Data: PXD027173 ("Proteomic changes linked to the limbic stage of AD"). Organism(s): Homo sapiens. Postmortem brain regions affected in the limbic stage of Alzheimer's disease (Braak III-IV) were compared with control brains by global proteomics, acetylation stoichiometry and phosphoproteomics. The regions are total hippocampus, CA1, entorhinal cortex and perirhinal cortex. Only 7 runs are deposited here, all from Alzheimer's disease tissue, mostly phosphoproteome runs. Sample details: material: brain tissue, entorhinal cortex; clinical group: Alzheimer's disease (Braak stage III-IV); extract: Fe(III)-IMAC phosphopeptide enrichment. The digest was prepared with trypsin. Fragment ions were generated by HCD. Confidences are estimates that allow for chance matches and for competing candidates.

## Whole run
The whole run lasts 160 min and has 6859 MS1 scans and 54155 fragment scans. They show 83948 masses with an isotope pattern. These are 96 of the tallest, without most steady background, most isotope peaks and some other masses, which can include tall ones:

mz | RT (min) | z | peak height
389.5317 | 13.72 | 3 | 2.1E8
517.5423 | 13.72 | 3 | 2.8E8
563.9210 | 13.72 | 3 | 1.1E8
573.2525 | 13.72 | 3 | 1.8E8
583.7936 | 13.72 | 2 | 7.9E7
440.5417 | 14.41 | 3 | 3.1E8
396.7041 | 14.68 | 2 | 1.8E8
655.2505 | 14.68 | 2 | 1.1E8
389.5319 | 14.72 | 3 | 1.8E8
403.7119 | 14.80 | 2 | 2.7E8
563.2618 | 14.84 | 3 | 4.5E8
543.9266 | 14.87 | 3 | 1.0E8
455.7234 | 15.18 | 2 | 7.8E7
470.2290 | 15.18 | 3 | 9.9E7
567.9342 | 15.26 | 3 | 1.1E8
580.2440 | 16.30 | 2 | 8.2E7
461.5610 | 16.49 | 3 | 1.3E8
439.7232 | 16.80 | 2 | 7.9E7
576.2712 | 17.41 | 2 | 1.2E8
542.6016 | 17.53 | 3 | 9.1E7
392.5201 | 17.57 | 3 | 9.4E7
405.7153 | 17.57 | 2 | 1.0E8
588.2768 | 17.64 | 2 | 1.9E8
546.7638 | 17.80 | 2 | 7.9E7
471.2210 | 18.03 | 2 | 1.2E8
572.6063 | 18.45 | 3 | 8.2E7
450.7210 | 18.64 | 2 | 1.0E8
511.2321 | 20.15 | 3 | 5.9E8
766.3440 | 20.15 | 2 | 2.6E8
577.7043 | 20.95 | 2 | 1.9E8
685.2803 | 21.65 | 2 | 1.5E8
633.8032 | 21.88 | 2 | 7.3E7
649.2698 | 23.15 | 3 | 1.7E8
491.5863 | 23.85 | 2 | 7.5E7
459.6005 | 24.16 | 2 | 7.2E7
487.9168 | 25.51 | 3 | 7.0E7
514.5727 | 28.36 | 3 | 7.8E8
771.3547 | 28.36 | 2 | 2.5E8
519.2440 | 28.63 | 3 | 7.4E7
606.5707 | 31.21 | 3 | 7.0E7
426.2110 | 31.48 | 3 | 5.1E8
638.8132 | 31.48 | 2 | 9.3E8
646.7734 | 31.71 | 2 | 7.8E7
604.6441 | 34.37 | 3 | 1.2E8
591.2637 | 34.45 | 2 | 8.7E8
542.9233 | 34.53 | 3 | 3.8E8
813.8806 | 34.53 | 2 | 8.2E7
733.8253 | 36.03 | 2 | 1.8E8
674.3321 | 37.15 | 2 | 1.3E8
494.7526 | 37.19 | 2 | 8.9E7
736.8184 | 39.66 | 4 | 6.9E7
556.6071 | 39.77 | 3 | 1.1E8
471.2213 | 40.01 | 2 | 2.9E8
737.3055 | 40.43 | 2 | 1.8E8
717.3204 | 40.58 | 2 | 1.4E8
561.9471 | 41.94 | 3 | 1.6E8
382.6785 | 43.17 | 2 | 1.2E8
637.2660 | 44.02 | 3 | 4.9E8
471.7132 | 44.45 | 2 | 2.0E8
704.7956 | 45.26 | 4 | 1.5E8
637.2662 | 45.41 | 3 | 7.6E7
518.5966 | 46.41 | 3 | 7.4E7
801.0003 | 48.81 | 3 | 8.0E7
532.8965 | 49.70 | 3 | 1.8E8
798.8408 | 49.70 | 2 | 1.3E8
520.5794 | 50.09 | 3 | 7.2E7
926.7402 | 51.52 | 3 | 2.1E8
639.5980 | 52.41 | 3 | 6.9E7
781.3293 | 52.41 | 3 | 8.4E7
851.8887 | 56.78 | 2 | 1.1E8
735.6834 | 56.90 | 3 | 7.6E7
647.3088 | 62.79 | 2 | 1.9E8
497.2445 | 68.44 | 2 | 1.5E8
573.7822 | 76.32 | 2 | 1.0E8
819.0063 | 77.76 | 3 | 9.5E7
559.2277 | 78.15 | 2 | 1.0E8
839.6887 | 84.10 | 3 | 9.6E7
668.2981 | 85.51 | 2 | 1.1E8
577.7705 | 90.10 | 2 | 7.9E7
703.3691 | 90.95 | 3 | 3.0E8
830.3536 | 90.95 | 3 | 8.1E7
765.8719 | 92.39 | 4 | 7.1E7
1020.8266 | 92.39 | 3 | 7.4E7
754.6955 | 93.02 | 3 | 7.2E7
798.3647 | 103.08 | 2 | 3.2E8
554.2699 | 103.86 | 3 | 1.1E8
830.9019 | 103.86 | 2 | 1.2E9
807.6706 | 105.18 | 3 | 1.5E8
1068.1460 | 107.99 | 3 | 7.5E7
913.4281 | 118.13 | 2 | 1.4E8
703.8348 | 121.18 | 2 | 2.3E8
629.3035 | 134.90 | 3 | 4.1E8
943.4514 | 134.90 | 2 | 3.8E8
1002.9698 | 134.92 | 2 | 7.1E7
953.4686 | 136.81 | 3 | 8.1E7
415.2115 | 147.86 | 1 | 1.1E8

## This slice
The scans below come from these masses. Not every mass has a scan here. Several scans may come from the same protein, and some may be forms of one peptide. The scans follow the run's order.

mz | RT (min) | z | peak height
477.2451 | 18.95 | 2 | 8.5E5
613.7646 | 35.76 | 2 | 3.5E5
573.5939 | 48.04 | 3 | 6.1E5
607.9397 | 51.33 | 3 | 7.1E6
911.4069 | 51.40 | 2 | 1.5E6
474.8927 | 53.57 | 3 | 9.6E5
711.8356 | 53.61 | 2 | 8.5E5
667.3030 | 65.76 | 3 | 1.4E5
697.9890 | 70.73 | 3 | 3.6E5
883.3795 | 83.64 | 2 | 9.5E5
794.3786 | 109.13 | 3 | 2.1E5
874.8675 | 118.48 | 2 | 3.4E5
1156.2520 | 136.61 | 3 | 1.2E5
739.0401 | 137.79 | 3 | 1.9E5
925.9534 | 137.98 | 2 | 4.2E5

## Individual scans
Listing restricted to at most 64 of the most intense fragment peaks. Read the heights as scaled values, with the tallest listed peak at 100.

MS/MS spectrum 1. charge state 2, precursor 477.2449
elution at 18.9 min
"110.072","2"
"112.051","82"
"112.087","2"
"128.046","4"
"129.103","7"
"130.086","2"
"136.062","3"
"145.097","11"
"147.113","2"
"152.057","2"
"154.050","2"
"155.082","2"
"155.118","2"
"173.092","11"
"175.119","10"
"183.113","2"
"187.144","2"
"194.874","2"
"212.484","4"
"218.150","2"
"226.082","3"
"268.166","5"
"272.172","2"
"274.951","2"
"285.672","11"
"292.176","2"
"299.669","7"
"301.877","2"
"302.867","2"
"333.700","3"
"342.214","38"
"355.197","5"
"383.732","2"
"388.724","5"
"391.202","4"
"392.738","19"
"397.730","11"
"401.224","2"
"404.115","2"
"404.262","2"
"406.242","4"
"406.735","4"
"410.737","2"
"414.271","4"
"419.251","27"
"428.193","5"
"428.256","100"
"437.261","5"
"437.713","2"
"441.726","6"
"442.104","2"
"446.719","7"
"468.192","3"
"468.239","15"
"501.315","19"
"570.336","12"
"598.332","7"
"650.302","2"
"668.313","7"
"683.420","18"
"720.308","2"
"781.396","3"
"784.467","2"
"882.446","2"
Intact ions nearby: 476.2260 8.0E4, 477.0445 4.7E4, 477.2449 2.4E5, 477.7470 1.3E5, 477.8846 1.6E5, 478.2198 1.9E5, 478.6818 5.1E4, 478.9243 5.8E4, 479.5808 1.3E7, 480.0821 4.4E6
Interpreted peaks: 428.256 precursor-H3PO4++ | 342.214 y(6)-H3PO4++ | 501.315 y(4) | 392.738 y(7)-H3PO4++ | 683.420 y(6)-H3PO4 | 468.239 precursor-H2O++ | 570.336 y(5)-H3PO4 | 173.092 b(2) | 285.672 y(5)-H3PO4++ | 145.097 a(2) | 175.119 y(1) | 668.313 y(5) | 441.726 y(7)++ | 355.197 b(4)-H3PO4 | 268.166 b(3)-H2O | 391.202 y(6)++ | 781.396 y(6) | 650.302 y(5)-H2O | 112.087 immonium R-NH3 | 784.467 y(7)-H3PO4 | 404.262 y(3) | 155.082 b(2)-H2O | 882.446 y(7)
Possible sequences: {"ATLS[Phospho]PTKR": 0.99}
Source protein: Catenin delta-2 (CTNND2, Q9UQB3)

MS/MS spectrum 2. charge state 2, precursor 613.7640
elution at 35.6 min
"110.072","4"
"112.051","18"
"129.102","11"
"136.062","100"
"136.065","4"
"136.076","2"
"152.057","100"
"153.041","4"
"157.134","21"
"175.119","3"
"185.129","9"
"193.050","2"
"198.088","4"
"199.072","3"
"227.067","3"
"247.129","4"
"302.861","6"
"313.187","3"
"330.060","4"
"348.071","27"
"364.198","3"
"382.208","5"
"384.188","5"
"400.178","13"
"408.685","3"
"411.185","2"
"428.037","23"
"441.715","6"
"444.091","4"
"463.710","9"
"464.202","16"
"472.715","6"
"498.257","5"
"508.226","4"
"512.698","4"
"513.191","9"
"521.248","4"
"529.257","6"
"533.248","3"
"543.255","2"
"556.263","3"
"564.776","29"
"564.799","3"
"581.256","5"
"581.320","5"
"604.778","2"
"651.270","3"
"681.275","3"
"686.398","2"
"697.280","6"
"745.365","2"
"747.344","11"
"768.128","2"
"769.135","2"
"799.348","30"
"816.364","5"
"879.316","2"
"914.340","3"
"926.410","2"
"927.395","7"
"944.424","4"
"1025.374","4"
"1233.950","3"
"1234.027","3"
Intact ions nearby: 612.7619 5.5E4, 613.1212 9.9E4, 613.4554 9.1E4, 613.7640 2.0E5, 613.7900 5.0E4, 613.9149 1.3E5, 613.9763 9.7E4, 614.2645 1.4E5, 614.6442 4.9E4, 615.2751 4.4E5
Interpreted peaks: 564.776 precursor-H3PO4++ | 157.134 a(2) | 747.344 y(6) | 513.191 y(8)-NH3++ | 185.129 b(2) | 441.715 b(8)-H3PO4++ | 529.257 y(9)-H3PO4++ | 472.715 y(8)-H3PO4++ | 382.208 b(4)-H3PO4 | 816.364 y(7)-H3PO4 | 384.188 y(3) | 498.257 b(9)-H3PO4++ | 110.072 immonium H | 1025.374 y(8)-NH3 | 512.698 y(8)-H2O++ | 247.129 y(2) | 944.424 y(8)-H3PO4 | 521.248 y(4) | 914.340 y(7) | 313.187 b(3) | 408.685 y(7)-H3PO4++ | 745.365 b(7)-H3PO4
Possible sequences: {"ALQS[Phospho]PEHHID": 0.99}
Source protein: Catenin delta-2 (CTNND2, Q9UQB3)

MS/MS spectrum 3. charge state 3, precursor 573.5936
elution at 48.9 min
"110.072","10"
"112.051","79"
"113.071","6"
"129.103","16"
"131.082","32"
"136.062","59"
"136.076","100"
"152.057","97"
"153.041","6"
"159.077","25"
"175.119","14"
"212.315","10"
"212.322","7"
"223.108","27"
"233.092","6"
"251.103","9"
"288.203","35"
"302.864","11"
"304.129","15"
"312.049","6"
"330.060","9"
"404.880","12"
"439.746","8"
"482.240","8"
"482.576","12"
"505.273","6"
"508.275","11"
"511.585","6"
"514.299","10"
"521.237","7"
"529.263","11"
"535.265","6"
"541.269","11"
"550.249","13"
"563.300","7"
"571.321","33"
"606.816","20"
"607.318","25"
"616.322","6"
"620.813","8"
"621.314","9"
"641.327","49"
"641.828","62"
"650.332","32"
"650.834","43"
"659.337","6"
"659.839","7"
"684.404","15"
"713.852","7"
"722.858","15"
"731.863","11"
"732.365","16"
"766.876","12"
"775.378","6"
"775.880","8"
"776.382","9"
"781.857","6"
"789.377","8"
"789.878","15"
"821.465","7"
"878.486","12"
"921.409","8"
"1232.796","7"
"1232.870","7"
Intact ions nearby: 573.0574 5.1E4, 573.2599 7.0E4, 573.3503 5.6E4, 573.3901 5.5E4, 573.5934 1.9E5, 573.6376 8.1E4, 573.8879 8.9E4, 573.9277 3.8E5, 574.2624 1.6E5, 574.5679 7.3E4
Interpreted peaks: 136.076 immonium Y | 650.834 y(12)-H3PO4++ M+1 | 288.203 y(2) | 571.321 y(5) | 131.082 a(2) | 650.332 y(12)-H3PO4++ | 607.318 y(11)-H3PO4++ M+1 | 159.077 b(2) | 606.816 y(11)-H3PO4++ | 732.365 y(13)-H3PO4++ M+1 | 304.129 b(3)-H2O | 684.404 y(6) | 175.119 y(1) | 878.486 y(8) | 508.275 y(9)++ | 731.863 y(13)-H3PO4++ | 110.072 immonium H | 514.299 y(4) | 776.382 y(14)-H3PO4++ M+2 | 439.746 y(8)++ | 775.880 y(14)-H3PO4++ M+1 | 821.465 y(7) | 563.300 y(10)-H2O++ | 775.378 y(14)-H3PO4++
Possible sequences: {"ASYSS[Phospho]QHGHLGPELR": 0.95}
Source protein: Catenin delta-2 (CTNND2, Q9UQB3)

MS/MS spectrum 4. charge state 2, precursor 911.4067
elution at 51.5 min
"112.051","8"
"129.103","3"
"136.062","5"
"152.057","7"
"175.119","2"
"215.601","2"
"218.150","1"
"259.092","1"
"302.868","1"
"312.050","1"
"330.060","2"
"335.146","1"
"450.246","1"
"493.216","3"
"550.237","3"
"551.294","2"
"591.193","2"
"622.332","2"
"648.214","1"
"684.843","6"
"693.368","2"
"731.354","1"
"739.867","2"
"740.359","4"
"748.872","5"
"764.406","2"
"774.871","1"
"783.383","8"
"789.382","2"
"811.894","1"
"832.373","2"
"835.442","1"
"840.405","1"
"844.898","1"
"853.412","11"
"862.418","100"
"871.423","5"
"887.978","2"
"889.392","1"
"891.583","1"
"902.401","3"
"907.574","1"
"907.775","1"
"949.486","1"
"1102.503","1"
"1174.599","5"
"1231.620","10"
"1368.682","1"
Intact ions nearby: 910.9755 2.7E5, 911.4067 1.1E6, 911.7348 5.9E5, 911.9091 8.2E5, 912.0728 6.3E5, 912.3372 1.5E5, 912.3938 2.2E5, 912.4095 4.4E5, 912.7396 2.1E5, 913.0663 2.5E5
Interpreted peaks: 862.418 precursor-H3PO4++ | 1231.620 y(12) | 783.383 y(15)-H3PO4++ | 684.843 y(13)++ | 748.872 y(14)++ | 1174.599 y(11) | 740.359 y(14)-NH3++ | 902.401 precursor-H2O++ | 550.237 b(6)-H3PO4 | 493.216 b(5)-H3PO4 | 693.368 y(6) | 739.867 y(14)-H2O++ | 764.406 y(7) | 175.119 y(1) | 551.294 y(4) | 591.193 b(5) | 622.332 y(5) | 832.373 y(15)++ | 949.486 y(9) | 835.442 y(8) | 811.894 y(16)-H3PO4++ | 1102.503 b(12)-H3PO4 | 889.392 b(9)-H3PO4 | 450.246 y(3) | 648.214 b(6) | 1368.682 y(13)
Possible sequences: {"TGS[Phospho]QHGPQNAAAATFQR": 0.99}
Source protein: Catenin delta-2 (CTNND2, Q9UQB3)

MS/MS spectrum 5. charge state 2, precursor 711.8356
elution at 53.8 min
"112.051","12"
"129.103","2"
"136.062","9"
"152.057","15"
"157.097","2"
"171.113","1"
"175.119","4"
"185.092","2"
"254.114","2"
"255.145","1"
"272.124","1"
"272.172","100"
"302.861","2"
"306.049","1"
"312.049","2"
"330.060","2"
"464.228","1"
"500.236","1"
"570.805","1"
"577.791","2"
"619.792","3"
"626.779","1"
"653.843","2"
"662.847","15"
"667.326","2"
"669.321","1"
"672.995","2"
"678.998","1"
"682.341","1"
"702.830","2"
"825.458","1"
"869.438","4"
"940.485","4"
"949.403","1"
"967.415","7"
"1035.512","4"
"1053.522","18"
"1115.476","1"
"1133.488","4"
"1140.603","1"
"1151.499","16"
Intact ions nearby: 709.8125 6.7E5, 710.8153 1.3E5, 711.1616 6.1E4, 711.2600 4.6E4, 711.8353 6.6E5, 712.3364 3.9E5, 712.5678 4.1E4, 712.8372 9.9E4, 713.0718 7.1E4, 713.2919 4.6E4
Interpreted peaks: 272.172 y(2) | 1053.522 b(10)-H3PO4 | 1151.499 b(10) | 662.847 precursor-H3PO4++ | 940.485 y(8)-H3PO4 | 175.119 y(1) | 1133.488 b(10)-H2O | 619.792 y(10)++ | 702.830 precursor-H2O++ | 254.114 b(3)-H2O | 185.092 b(2) | 157.097 a(2) | 272.124 b(3) | 682.341 b(7)-H3PO4 | 1140.603 y(10)-H3PO4 | 255.145 y(2)-NH3 | 570.805 y(10)-H3PO4++ | 825.458 y(7)-H3PO4 | 500.236 b(5)
Possible sequences: {"SPSIDS[Phospho]IQKDPR": 0.99}
Source protein: Catenin delta-2 (CTNND2, Q9UQB3) (or a close relative)

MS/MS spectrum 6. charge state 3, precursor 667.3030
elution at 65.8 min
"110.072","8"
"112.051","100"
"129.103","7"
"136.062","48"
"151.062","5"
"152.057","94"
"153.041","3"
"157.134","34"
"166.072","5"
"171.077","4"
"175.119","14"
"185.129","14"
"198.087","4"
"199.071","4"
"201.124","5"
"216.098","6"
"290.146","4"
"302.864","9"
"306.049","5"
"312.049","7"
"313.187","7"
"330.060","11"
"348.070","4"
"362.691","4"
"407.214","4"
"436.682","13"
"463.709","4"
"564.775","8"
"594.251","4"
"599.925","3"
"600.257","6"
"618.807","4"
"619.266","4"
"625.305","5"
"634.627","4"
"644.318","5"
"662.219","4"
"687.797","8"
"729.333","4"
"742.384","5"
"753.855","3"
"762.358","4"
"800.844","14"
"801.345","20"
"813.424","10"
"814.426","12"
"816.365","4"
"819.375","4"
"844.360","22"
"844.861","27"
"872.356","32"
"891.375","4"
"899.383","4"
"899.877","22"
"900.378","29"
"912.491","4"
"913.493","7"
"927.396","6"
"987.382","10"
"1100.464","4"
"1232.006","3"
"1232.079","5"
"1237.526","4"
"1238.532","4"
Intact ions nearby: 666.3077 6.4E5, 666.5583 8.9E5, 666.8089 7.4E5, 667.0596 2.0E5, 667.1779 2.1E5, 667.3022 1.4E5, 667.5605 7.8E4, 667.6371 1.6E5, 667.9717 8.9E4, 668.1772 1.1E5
Interpreted peaks: 157.134 a(2) | 872.356 y(6) | 900.378 y(14)-NH3++ M+1 | 844.861 y(13)++ M+1 | 899.877 y(14)-NH3++ | 844.360 y(13)++ | 801.345 y(12)++ M+1 | 800.844 y(12)++ | 185.129 b(2) | 175.119 y(1) | 436.682 y(6)++ | 987.382 y(7) | 564.775 b(10)++ | 110.072 immonium H | 687.797 y(10)++ | 313.187 b(3) | 1100.464 y(8) | 1238.532 y(9) M+1 | 619.266 y(9)++ | 729.333 int(PEHHID) | 290.146 y(2) | 1237.526 y(9) | 899.383 y(14)-H2O++ | 662.219 y(4)
Possible sequences: {"ALQSPEHHIDPIY[Phospho]EDR": 0.99}
Source protein: Catenin delta-2 (CTNND2, Q9UQB3)

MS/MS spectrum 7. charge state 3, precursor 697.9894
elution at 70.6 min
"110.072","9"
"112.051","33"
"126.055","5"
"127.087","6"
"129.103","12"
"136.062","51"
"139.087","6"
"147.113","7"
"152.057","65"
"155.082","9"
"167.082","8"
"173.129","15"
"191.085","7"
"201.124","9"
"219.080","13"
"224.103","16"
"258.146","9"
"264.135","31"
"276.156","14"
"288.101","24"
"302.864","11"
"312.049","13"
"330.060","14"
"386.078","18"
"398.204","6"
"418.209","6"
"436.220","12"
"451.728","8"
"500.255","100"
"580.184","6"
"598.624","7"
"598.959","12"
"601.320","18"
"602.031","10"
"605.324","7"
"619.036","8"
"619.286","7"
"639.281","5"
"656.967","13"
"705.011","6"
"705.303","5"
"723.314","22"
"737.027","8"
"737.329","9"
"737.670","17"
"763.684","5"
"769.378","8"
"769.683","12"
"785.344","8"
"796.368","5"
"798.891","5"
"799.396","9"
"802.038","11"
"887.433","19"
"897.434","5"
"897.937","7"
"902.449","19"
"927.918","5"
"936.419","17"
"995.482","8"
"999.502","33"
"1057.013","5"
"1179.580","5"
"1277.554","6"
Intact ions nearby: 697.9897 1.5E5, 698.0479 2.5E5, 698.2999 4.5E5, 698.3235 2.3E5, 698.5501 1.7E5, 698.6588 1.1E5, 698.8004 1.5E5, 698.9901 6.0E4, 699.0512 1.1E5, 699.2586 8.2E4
Interpreted peaks: 500.255 y(9)++ | 999.502 y(9) | 902.449 y(8) | 173.129 a(2) | 110.072 immonium H | 201.124 b(2) | 799.396 y(15)++ M+1 | 451.728 y(8)++ | 785.344 b(8)-H3PO4 | 995.482 b(10)-H3PO4 | 605.324 y(11)++ | 897.937 y(17)-H3PO4++ M+1 | 398.204 b(4)-H3PO4 | 897.434 y(17)-H3PO4++ | 798.891 y(15)++
Possible sequences: {"SLS[Phospho]QSQGDPLPPAHTGTYR": 0.80, "SLSQS[Phospho]QGDPLPPAHTGTYR": 0.05, "anything else": 0.15}
The fragments leave the site open.
Source protein: Catenin delta-2 (CTNND2, Q9UQB3)

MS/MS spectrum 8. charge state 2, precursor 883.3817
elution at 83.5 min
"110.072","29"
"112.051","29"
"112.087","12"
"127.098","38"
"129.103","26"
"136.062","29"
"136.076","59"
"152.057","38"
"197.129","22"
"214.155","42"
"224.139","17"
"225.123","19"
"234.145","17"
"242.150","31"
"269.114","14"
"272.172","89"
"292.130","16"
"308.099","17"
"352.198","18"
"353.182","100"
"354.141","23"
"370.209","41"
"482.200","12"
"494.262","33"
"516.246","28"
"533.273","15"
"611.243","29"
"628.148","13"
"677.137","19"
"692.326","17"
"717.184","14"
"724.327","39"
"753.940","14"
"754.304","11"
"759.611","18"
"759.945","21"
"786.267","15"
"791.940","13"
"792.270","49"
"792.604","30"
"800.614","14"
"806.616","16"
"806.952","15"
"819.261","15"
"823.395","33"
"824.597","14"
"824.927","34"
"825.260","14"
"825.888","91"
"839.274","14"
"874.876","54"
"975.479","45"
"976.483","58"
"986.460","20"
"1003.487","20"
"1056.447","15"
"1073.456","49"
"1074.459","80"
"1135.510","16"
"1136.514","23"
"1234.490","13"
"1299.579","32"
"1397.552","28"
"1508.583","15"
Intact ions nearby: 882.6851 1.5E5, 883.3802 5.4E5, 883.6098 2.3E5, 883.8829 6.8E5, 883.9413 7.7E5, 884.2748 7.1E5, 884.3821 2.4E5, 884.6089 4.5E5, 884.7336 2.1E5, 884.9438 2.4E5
Interpreted peaks: 353.182 b(3)-NH3 | 136.076 immonium Y | 1073.456 y(9) | 975.479 y(9)-H3PO4 | 214.155 a(2) | 370.209 b(3) | 494.262 y(4) | 242.150 b(2) | 516.246 b(4)-NH3 | 129.103 y(1)-H2O | 225.123 b(2)-NH3 | 352.198 b(3)-H2O | 224.139 b(2)-H2O | 234.145 y(2) | 692.326 y(6)-H3PO4 | 1135.510 y(10)-H3PO4 | 533.273 b(4)
Possible sequences: {"QLQYC[Carbamidomethyl]PSVES[Phospho]PYSK": 0.95}
Source protein: Catenin delta-2 (CTNND2, Q9UQB3)

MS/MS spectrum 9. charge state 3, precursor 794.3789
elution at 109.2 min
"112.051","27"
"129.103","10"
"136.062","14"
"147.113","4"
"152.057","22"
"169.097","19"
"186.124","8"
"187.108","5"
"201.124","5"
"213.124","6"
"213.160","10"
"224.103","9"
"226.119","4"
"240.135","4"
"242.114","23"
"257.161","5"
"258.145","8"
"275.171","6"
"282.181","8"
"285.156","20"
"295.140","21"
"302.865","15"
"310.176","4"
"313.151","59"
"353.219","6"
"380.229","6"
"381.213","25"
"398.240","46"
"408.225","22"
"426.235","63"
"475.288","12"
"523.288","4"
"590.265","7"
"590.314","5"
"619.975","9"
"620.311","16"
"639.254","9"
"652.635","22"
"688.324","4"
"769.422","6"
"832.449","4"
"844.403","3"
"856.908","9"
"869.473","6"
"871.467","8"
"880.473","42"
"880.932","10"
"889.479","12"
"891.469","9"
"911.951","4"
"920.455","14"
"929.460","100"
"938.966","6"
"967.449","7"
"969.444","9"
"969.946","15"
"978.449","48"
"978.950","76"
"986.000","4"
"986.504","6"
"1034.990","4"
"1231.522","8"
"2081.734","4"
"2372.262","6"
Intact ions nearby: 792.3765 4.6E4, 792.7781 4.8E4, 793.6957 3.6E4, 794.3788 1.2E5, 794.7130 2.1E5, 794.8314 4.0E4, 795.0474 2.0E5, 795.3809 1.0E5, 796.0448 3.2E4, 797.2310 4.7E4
Interpreted peaks: 929.460 y(17)-H3PO4++ | 978.950 y(17)++ M+1 | 426.235 b(5) | 313.151 b(4) | 978.449 y(17)++ | 398.240 a(5) | 242.114 b(3) | 408.225 b(5)-H2O | 295.140 b(4)-H2O | 285.156 a(4) | 169.097 int(PA) | 969.946 y(17)-H2O++ M+1 | 475.288 y(4) | 880.932 y(16)-H3PO4++ | 129.103 y(1)-H2O | 224.103 b(3)-H2O | 969.444 y(17)-H2O++ | 282.181 int(PAL) | 258.145 y(2)-NH3 | 967.449 y(8) | 869.473 y(8)-H3PO4 | 275.171 y(2) | 986.504 y(18)-H3PO4++ M+1 | 201.124 int(SI) | 590.314 y(5) | 257.161 y(2)-H2O | 147.113 y(1) | 226.119 int(GPA) | 986.000 y(18)-H3PO4++ | 1034.990 y(18)++ | 523.288 b(6)
Possible sequences: {"SGPALPPEGTLARS[Phospho]PS[Phospho]IDSIQK": 0.80, "SGPALPPEGT[Phospho]LARSPS[Phospho]IDSIQK": 0.10, "anything else": 0.10}
The fragments leave the site open.
Source protein: Catenin delta-2 (CTNND2, Q9UQB3)

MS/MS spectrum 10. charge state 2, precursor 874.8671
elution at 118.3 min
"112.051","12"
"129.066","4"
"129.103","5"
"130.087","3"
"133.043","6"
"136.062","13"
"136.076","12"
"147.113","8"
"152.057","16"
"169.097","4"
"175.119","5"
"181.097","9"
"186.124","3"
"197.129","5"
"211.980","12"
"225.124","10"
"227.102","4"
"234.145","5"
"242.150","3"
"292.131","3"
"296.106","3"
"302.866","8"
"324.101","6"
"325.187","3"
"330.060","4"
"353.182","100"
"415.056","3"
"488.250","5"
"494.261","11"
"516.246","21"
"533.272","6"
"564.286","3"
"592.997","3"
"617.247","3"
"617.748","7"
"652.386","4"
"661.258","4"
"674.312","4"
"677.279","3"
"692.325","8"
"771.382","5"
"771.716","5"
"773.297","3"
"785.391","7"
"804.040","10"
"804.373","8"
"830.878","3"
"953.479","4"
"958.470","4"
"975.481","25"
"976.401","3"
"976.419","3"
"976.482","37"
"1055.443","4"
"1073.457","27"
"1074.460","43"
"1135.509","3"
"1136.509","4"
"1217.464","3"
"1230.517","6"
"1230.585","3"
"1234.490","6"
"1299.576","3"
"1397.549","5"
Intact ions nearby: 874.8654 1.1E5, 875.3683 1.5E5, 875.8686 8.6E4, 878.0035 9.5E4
Relative to scan 8, this peptide measures about 17.03 Da lighter. Shared peaks include scan 8's y(2), y(4) and y(9). Moved by the same mass: that scan's b(2) to 225.124, b(3) to 353.182, b(4) to 516.246.
Interpreted peaks: 353.182 b(3) | 1073.457 y(9) | 975.481 y(9)-H3PO4 | 516.246 b(4) | 136.076 immonium Y | 494.261 y(4) | 225.124 b(2) | 147.113 y(1) | 692.325 y(6)-H3PO4 | 324.101 int(YC[Carbamidomethyl]) | 133.043 immonium C(cam) | 234.145 y(2) | 129.103 y(1)-H2O | 197.129 a(2) | 488.250 a(4) | 1136.509 y(10)-H3PO4 M+1 | 1055.443 y(9)-H2O | 661.258 y(5) | 976.401 y(8) | 617.247 y(10)++ | 1135.509 y(10)-H3PO4 | 325.187 a(3) | 242.150 int(LQ) | 296.106 int(YC[Carbamidomethyl]-CO) | 130.087 y(1)-NH3 | 292.131 int(QY)
Possible sequences: {"[Gln->pyro-Glu]-QLQYC[Carbamidomethyl]PSVES[Phospho]PYSK": 0.99}
Source protein: Catenin delta-2 (CTNND2, Q9UQB3)

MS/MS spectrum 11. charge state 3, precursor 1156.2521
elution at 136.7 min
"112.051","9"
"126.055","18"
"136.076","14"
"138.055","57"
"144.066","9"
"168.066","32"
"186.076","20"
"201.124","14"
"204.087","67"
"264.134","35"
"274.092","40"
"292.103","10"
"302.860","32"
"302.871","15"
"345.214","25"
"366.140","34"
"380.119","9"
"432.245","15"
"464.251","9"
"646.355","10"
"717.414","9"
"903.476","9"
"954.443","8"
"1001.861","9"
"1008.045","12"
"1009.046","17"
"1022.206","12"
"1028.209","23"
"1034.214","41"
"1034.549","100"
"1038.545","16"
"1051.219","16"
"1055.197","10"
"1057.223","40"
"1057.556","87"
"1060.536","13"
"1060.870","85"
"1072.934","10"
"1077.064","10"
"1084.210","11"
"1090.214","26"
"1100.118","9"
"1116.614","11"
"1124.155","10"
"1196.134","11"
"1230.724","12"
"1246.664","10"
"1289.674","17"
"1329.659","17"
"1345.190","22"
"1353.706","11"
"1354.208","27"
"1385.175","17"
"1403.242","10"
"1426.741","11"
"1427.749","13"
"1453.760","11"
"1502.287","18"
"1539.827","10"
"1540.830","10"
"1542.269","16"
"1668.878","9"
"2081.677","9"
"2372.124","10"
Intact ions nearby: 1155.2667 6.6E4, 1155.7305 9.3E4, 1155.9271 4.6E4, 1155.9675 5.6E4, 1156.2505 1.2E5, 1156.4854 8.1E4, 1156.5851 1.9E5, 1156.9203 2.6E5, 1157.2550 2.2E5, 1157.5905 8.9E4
Interpreted peaks: 345.214 y(3) | 1038.545 y(10) | 432.245 y(4) | 136.076 immonium Y | 201.124 b(2) | 1060.536 y(30)+++ | 1427.749 y(14) M+1 | 1008.045 y(19)++ | 1426.741 y(14) | 1540.830 y(15) M+1 | 1539.827 y(15) | 464.251 b(5)-H2O | 717.414 y(7)
Possible sequences: {"VTSPPTVQSTISSS[Phospho]PIHQLSSTIGTYATLSPTK": 0.30, "VTS[Phospho]PPTVQSTISSSPIHQLSSTIGTYATLSPTK": 0.25, "VTSPPTVQSTIS[Phospho]SSPIHQLSSTIGTYATLSPTK": 0.10, "VTSPPTVQSTISS[Phospho]SPIHQLSSTIGTYATLSPTK": 0.10, "anything else": 0.25}
The fragments leave the site open.
Source protein: Catenin delta-2 (CTNND2, Q9UQB3), if the peptide is right

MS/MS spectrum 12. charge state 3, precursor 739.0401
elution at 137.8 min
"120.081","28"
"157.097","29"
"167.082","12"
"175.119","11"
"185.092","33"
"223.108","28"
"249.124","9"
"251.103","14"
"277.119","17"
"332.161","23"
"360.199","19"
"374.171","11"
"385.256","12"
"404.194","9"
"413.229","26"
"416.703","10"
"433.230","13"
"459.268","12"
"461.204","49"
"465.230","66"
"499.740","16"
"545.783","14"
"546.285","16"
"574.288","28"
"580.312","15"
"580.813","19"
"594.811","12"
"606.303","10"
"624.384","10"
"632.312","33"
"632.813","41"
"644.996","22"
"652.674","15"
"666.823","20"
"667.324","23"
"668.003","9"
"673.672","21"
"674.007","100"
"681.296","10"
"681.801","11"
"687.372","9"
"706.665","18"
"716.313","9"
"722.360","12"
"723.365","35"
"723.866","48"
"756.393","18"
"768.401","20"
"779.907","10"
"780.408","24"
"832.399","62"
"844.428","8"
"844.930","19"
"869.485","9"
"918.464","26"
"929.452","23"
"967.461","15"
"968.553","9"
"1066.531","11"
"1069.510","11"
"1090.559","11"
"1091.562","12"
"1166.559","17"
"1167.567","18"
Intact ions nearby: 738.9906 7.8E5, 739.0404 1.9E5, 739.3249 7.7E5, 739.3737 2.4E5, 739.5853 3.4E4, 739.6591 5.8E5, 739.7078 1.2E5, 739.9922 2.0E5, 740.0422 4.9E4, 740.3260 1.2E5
Interpreted peaks: 223.108 a(2) | 967.461 y(9) | 251.103 b(2) | 385.256 y(3) | 722.360 y(6) | 175.119 y(1) | 1066.531 y(10) | 624.384 y(6)-H3PO4 | 968.553 y(10)-H3PO4 | 869.485 y(9)-H3PO4
Possible sequences: {"SYSTSSPINIVVSSAGLS[Phospho]PIR": 0.90}
Source protein: Catenin delta-2 (CTNND2, Q9UQB3)

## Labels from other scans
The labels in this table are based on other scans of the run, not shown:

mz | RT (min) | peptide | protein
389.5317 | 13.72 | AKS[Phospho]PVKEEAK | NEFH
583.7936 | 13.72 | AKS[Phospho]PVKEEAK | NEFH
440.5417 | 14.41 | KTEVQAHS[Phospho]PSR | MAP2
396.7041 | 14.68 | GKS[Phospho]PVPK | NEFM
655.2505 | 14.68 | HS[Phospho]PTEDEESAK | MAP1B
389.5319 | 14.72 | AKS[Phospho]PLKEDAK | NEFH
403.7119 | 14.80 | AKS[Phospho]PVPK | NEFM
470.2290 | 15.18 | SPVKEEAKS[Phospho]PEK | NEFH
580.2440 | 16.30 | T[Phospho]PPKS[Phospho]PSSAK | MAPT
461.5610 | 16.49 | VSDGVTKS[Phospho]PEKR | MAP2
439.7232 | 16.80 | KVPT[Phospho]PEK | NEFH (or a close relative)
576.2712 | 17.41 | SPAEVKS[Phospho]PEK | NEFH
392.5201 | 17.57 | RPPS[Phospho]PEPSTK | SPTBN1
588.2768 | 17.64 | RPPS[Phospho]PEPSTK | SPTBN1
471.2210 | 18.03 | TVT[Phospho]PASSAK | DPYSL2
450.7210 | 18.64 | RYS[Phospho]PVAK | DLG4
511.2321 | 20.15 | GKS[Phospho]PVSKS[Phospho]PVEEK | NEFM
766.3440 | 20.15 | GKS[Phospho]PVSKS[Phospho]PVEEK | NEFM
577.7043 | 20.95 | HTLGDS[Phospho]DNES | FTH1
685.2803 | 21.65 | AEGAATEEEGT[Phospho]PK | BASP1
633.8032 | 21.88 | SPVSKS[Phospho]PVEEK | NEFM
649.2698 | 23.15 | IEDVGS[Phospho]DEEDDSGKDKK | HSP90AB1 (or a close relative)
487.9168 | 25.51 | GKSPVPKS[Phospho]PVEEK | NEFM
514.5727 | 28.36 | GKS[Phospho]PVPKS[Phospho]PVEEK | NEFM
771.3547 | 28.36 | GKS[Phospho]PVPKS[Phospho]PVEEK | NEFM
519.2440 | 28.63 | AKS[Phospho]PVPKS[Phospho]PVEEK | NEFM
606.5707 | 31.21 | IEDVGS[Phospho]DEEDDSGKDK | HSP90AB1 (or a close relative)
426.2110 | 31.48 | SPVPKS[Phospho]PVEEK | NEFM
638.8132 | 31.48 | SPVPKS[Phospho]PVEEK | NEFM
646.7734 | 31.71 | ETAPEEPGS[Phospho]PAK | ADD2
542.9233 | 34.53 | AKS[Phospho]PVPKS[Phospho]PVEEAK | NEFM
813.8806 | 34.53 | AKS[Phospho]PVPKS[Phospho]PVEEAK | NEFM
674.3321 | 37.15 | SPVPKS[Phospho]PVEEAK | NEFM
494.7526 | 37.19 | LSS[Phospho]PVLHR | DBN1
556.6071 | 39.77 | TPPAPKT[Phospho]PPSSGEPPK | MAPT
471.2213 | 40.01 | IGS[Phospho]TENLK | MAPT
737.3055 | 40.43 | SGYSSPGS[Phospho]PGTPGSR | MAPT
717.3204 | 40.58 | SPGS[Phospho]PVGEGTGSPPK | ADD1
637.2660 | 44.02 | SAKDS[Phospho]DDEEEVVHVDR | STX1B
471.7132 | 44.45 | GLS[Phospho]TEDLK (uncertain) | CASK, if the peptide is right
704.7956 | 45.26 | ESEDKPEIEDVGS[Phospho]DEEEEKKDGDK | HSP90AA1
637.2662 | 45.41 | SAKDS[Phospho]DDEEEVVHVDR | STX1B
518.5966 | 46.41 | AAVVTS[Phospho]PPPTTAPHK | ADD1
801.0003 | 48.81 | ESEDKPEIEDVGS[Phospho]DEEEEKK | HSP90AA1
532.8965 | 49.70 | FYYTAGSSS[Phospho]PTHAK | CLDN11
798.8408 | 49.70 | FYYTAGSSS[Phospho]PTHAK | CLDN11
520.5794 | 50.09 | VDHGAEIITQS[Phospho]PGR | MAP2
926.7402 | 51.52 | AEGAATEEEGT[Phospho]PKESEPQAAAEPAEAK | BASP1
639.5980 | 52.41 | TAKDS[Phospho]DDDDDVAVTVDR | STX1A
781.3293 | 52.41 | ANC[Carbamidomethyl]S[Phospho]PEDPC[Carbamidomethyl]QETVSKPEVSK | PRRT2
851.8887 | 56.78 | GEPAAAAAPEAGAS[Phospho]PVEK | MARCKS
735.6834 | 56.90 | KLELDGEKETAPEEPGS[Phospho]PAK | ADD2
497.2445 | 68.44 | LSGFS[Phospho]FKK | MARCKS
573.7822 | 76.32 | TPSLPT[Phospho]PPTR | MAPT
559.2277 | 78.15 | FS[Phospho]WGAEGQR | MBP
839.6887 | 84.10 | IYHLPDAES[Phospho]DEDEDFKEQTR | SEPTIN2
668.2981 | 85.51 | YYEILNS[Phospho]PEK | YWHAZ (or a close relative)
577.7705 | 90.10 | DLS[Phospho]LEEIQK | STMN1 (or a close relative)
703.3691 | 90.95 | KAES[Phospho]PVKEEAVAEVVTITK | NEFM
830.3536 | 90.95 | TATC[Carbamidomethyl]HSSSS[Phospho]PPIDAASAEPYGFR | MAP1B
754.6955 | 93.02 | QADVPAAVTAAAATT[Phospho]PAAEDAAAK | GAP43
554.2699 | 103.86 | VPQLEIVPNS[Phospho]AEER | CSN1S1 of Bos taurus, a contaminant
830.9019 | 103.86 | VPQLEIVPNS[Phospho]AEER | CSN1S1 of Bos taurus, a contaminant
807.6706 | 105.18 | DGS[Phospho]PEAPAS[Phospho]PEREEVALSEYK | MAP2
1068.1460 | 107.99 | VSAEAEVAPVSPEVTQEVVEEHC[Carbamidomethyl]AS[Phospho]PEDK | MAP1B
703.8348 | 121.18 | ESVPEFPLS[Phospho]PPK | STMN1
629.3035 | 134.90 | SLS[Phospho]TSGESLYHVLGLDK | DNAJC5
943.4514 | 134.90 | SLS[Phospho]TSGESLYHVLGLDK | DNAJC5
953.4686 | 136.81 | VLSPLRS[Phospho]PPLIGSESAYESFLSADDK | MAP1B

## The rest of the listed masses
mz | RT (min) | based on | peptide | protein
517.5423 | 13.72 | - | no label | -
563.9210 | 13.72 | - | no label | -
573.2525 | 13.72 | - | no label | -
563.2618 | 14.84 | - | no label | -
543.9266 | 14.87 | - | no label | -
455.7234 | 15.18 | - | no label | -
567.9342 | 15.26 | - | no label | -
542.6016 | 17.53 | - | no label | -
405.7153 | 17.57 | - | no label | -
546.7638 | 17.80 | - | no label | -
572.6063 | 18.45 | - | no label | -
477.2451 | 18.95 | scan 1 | ATLS[Phospho]PTKR | CTNND2
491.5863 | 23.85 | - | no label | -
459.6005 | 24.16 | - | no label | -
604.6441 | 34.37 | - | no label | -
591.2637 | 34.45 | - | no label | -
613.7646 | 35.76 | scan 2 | ALQS[Phospho]PEHHID | CTNND2
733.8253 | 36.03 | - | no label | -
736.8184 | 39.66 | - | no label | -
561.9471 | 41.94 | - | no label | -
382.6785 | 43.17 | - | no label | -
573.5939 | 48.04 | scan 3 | ASYSS[Phospho]QHGHLGPELR | CTNND2
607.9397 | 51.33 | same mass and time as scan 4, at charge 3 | TGS[Phospho]QHGPQNAAAATFQR | CTNND2
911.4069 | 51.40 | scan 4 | TGS[Phospho]QHGPQNAAAATFQR | CTNND2
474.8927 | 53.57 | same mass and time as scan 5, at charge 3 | SPSIDS[Phospho]IQKDPR | CTNND2 (or a close relative)
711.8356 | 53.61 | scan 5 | SPSIDS[Phospho]IQKDPR | CTNND2 (or a close relative)
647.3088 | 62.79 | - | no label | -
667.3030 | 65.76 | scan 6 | ALQSPEHHIDPIY[Phospho]EDR | CTNND2
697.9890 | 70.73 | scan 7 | SLS[Phospho]QSQGDPLPPAHTGTYR (site uncertain) | CTNND2
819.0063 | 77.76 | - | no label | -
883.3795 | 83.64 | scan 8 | QLQYC[Carbamidomethyl]PSVES[Phospho]PYSK | CTNND2
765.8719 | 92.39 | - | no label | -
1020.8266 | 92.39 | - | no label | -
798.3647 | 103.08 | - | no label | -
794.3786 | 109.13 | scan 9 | SGPALPPEGTLARS[Phospho]PS[Phospho]IDSIQK (site uncertain) | CTNND2
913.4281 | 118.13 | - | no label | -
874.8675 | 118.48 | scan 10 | [Gln->pyro-Glu]-QLQYC[Carbamidomethyl]PSVES[Phospho]PYSK | CTNND2
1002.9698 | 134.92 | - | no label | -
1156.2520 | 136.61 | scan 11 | VTSPPTVQSTISSS[Phospho]PIHQLSSTIGTYATLSPTK (only a guess) | CTNND2, if the peptide is right
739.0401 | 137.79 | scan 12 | SYSTSSPINIVVSSAGLS[Phospho]PIR | CTNND2
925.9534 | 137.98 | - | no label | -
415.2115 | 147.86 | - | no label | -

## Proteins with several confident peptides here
- Scans 1, 2, 3, 4, 5, 6, 7, 8, 9, 10 and 12: 10 peptides of Catenin delta-2 (CTNND2, Q9UQB3). These scans cover residues 310-330, 357-364, 397-427, 436-454, 472-488 and 505-543 of its 1225 residues. 1 of the peptides could also come from a close relative. Scan 11 may belong here too.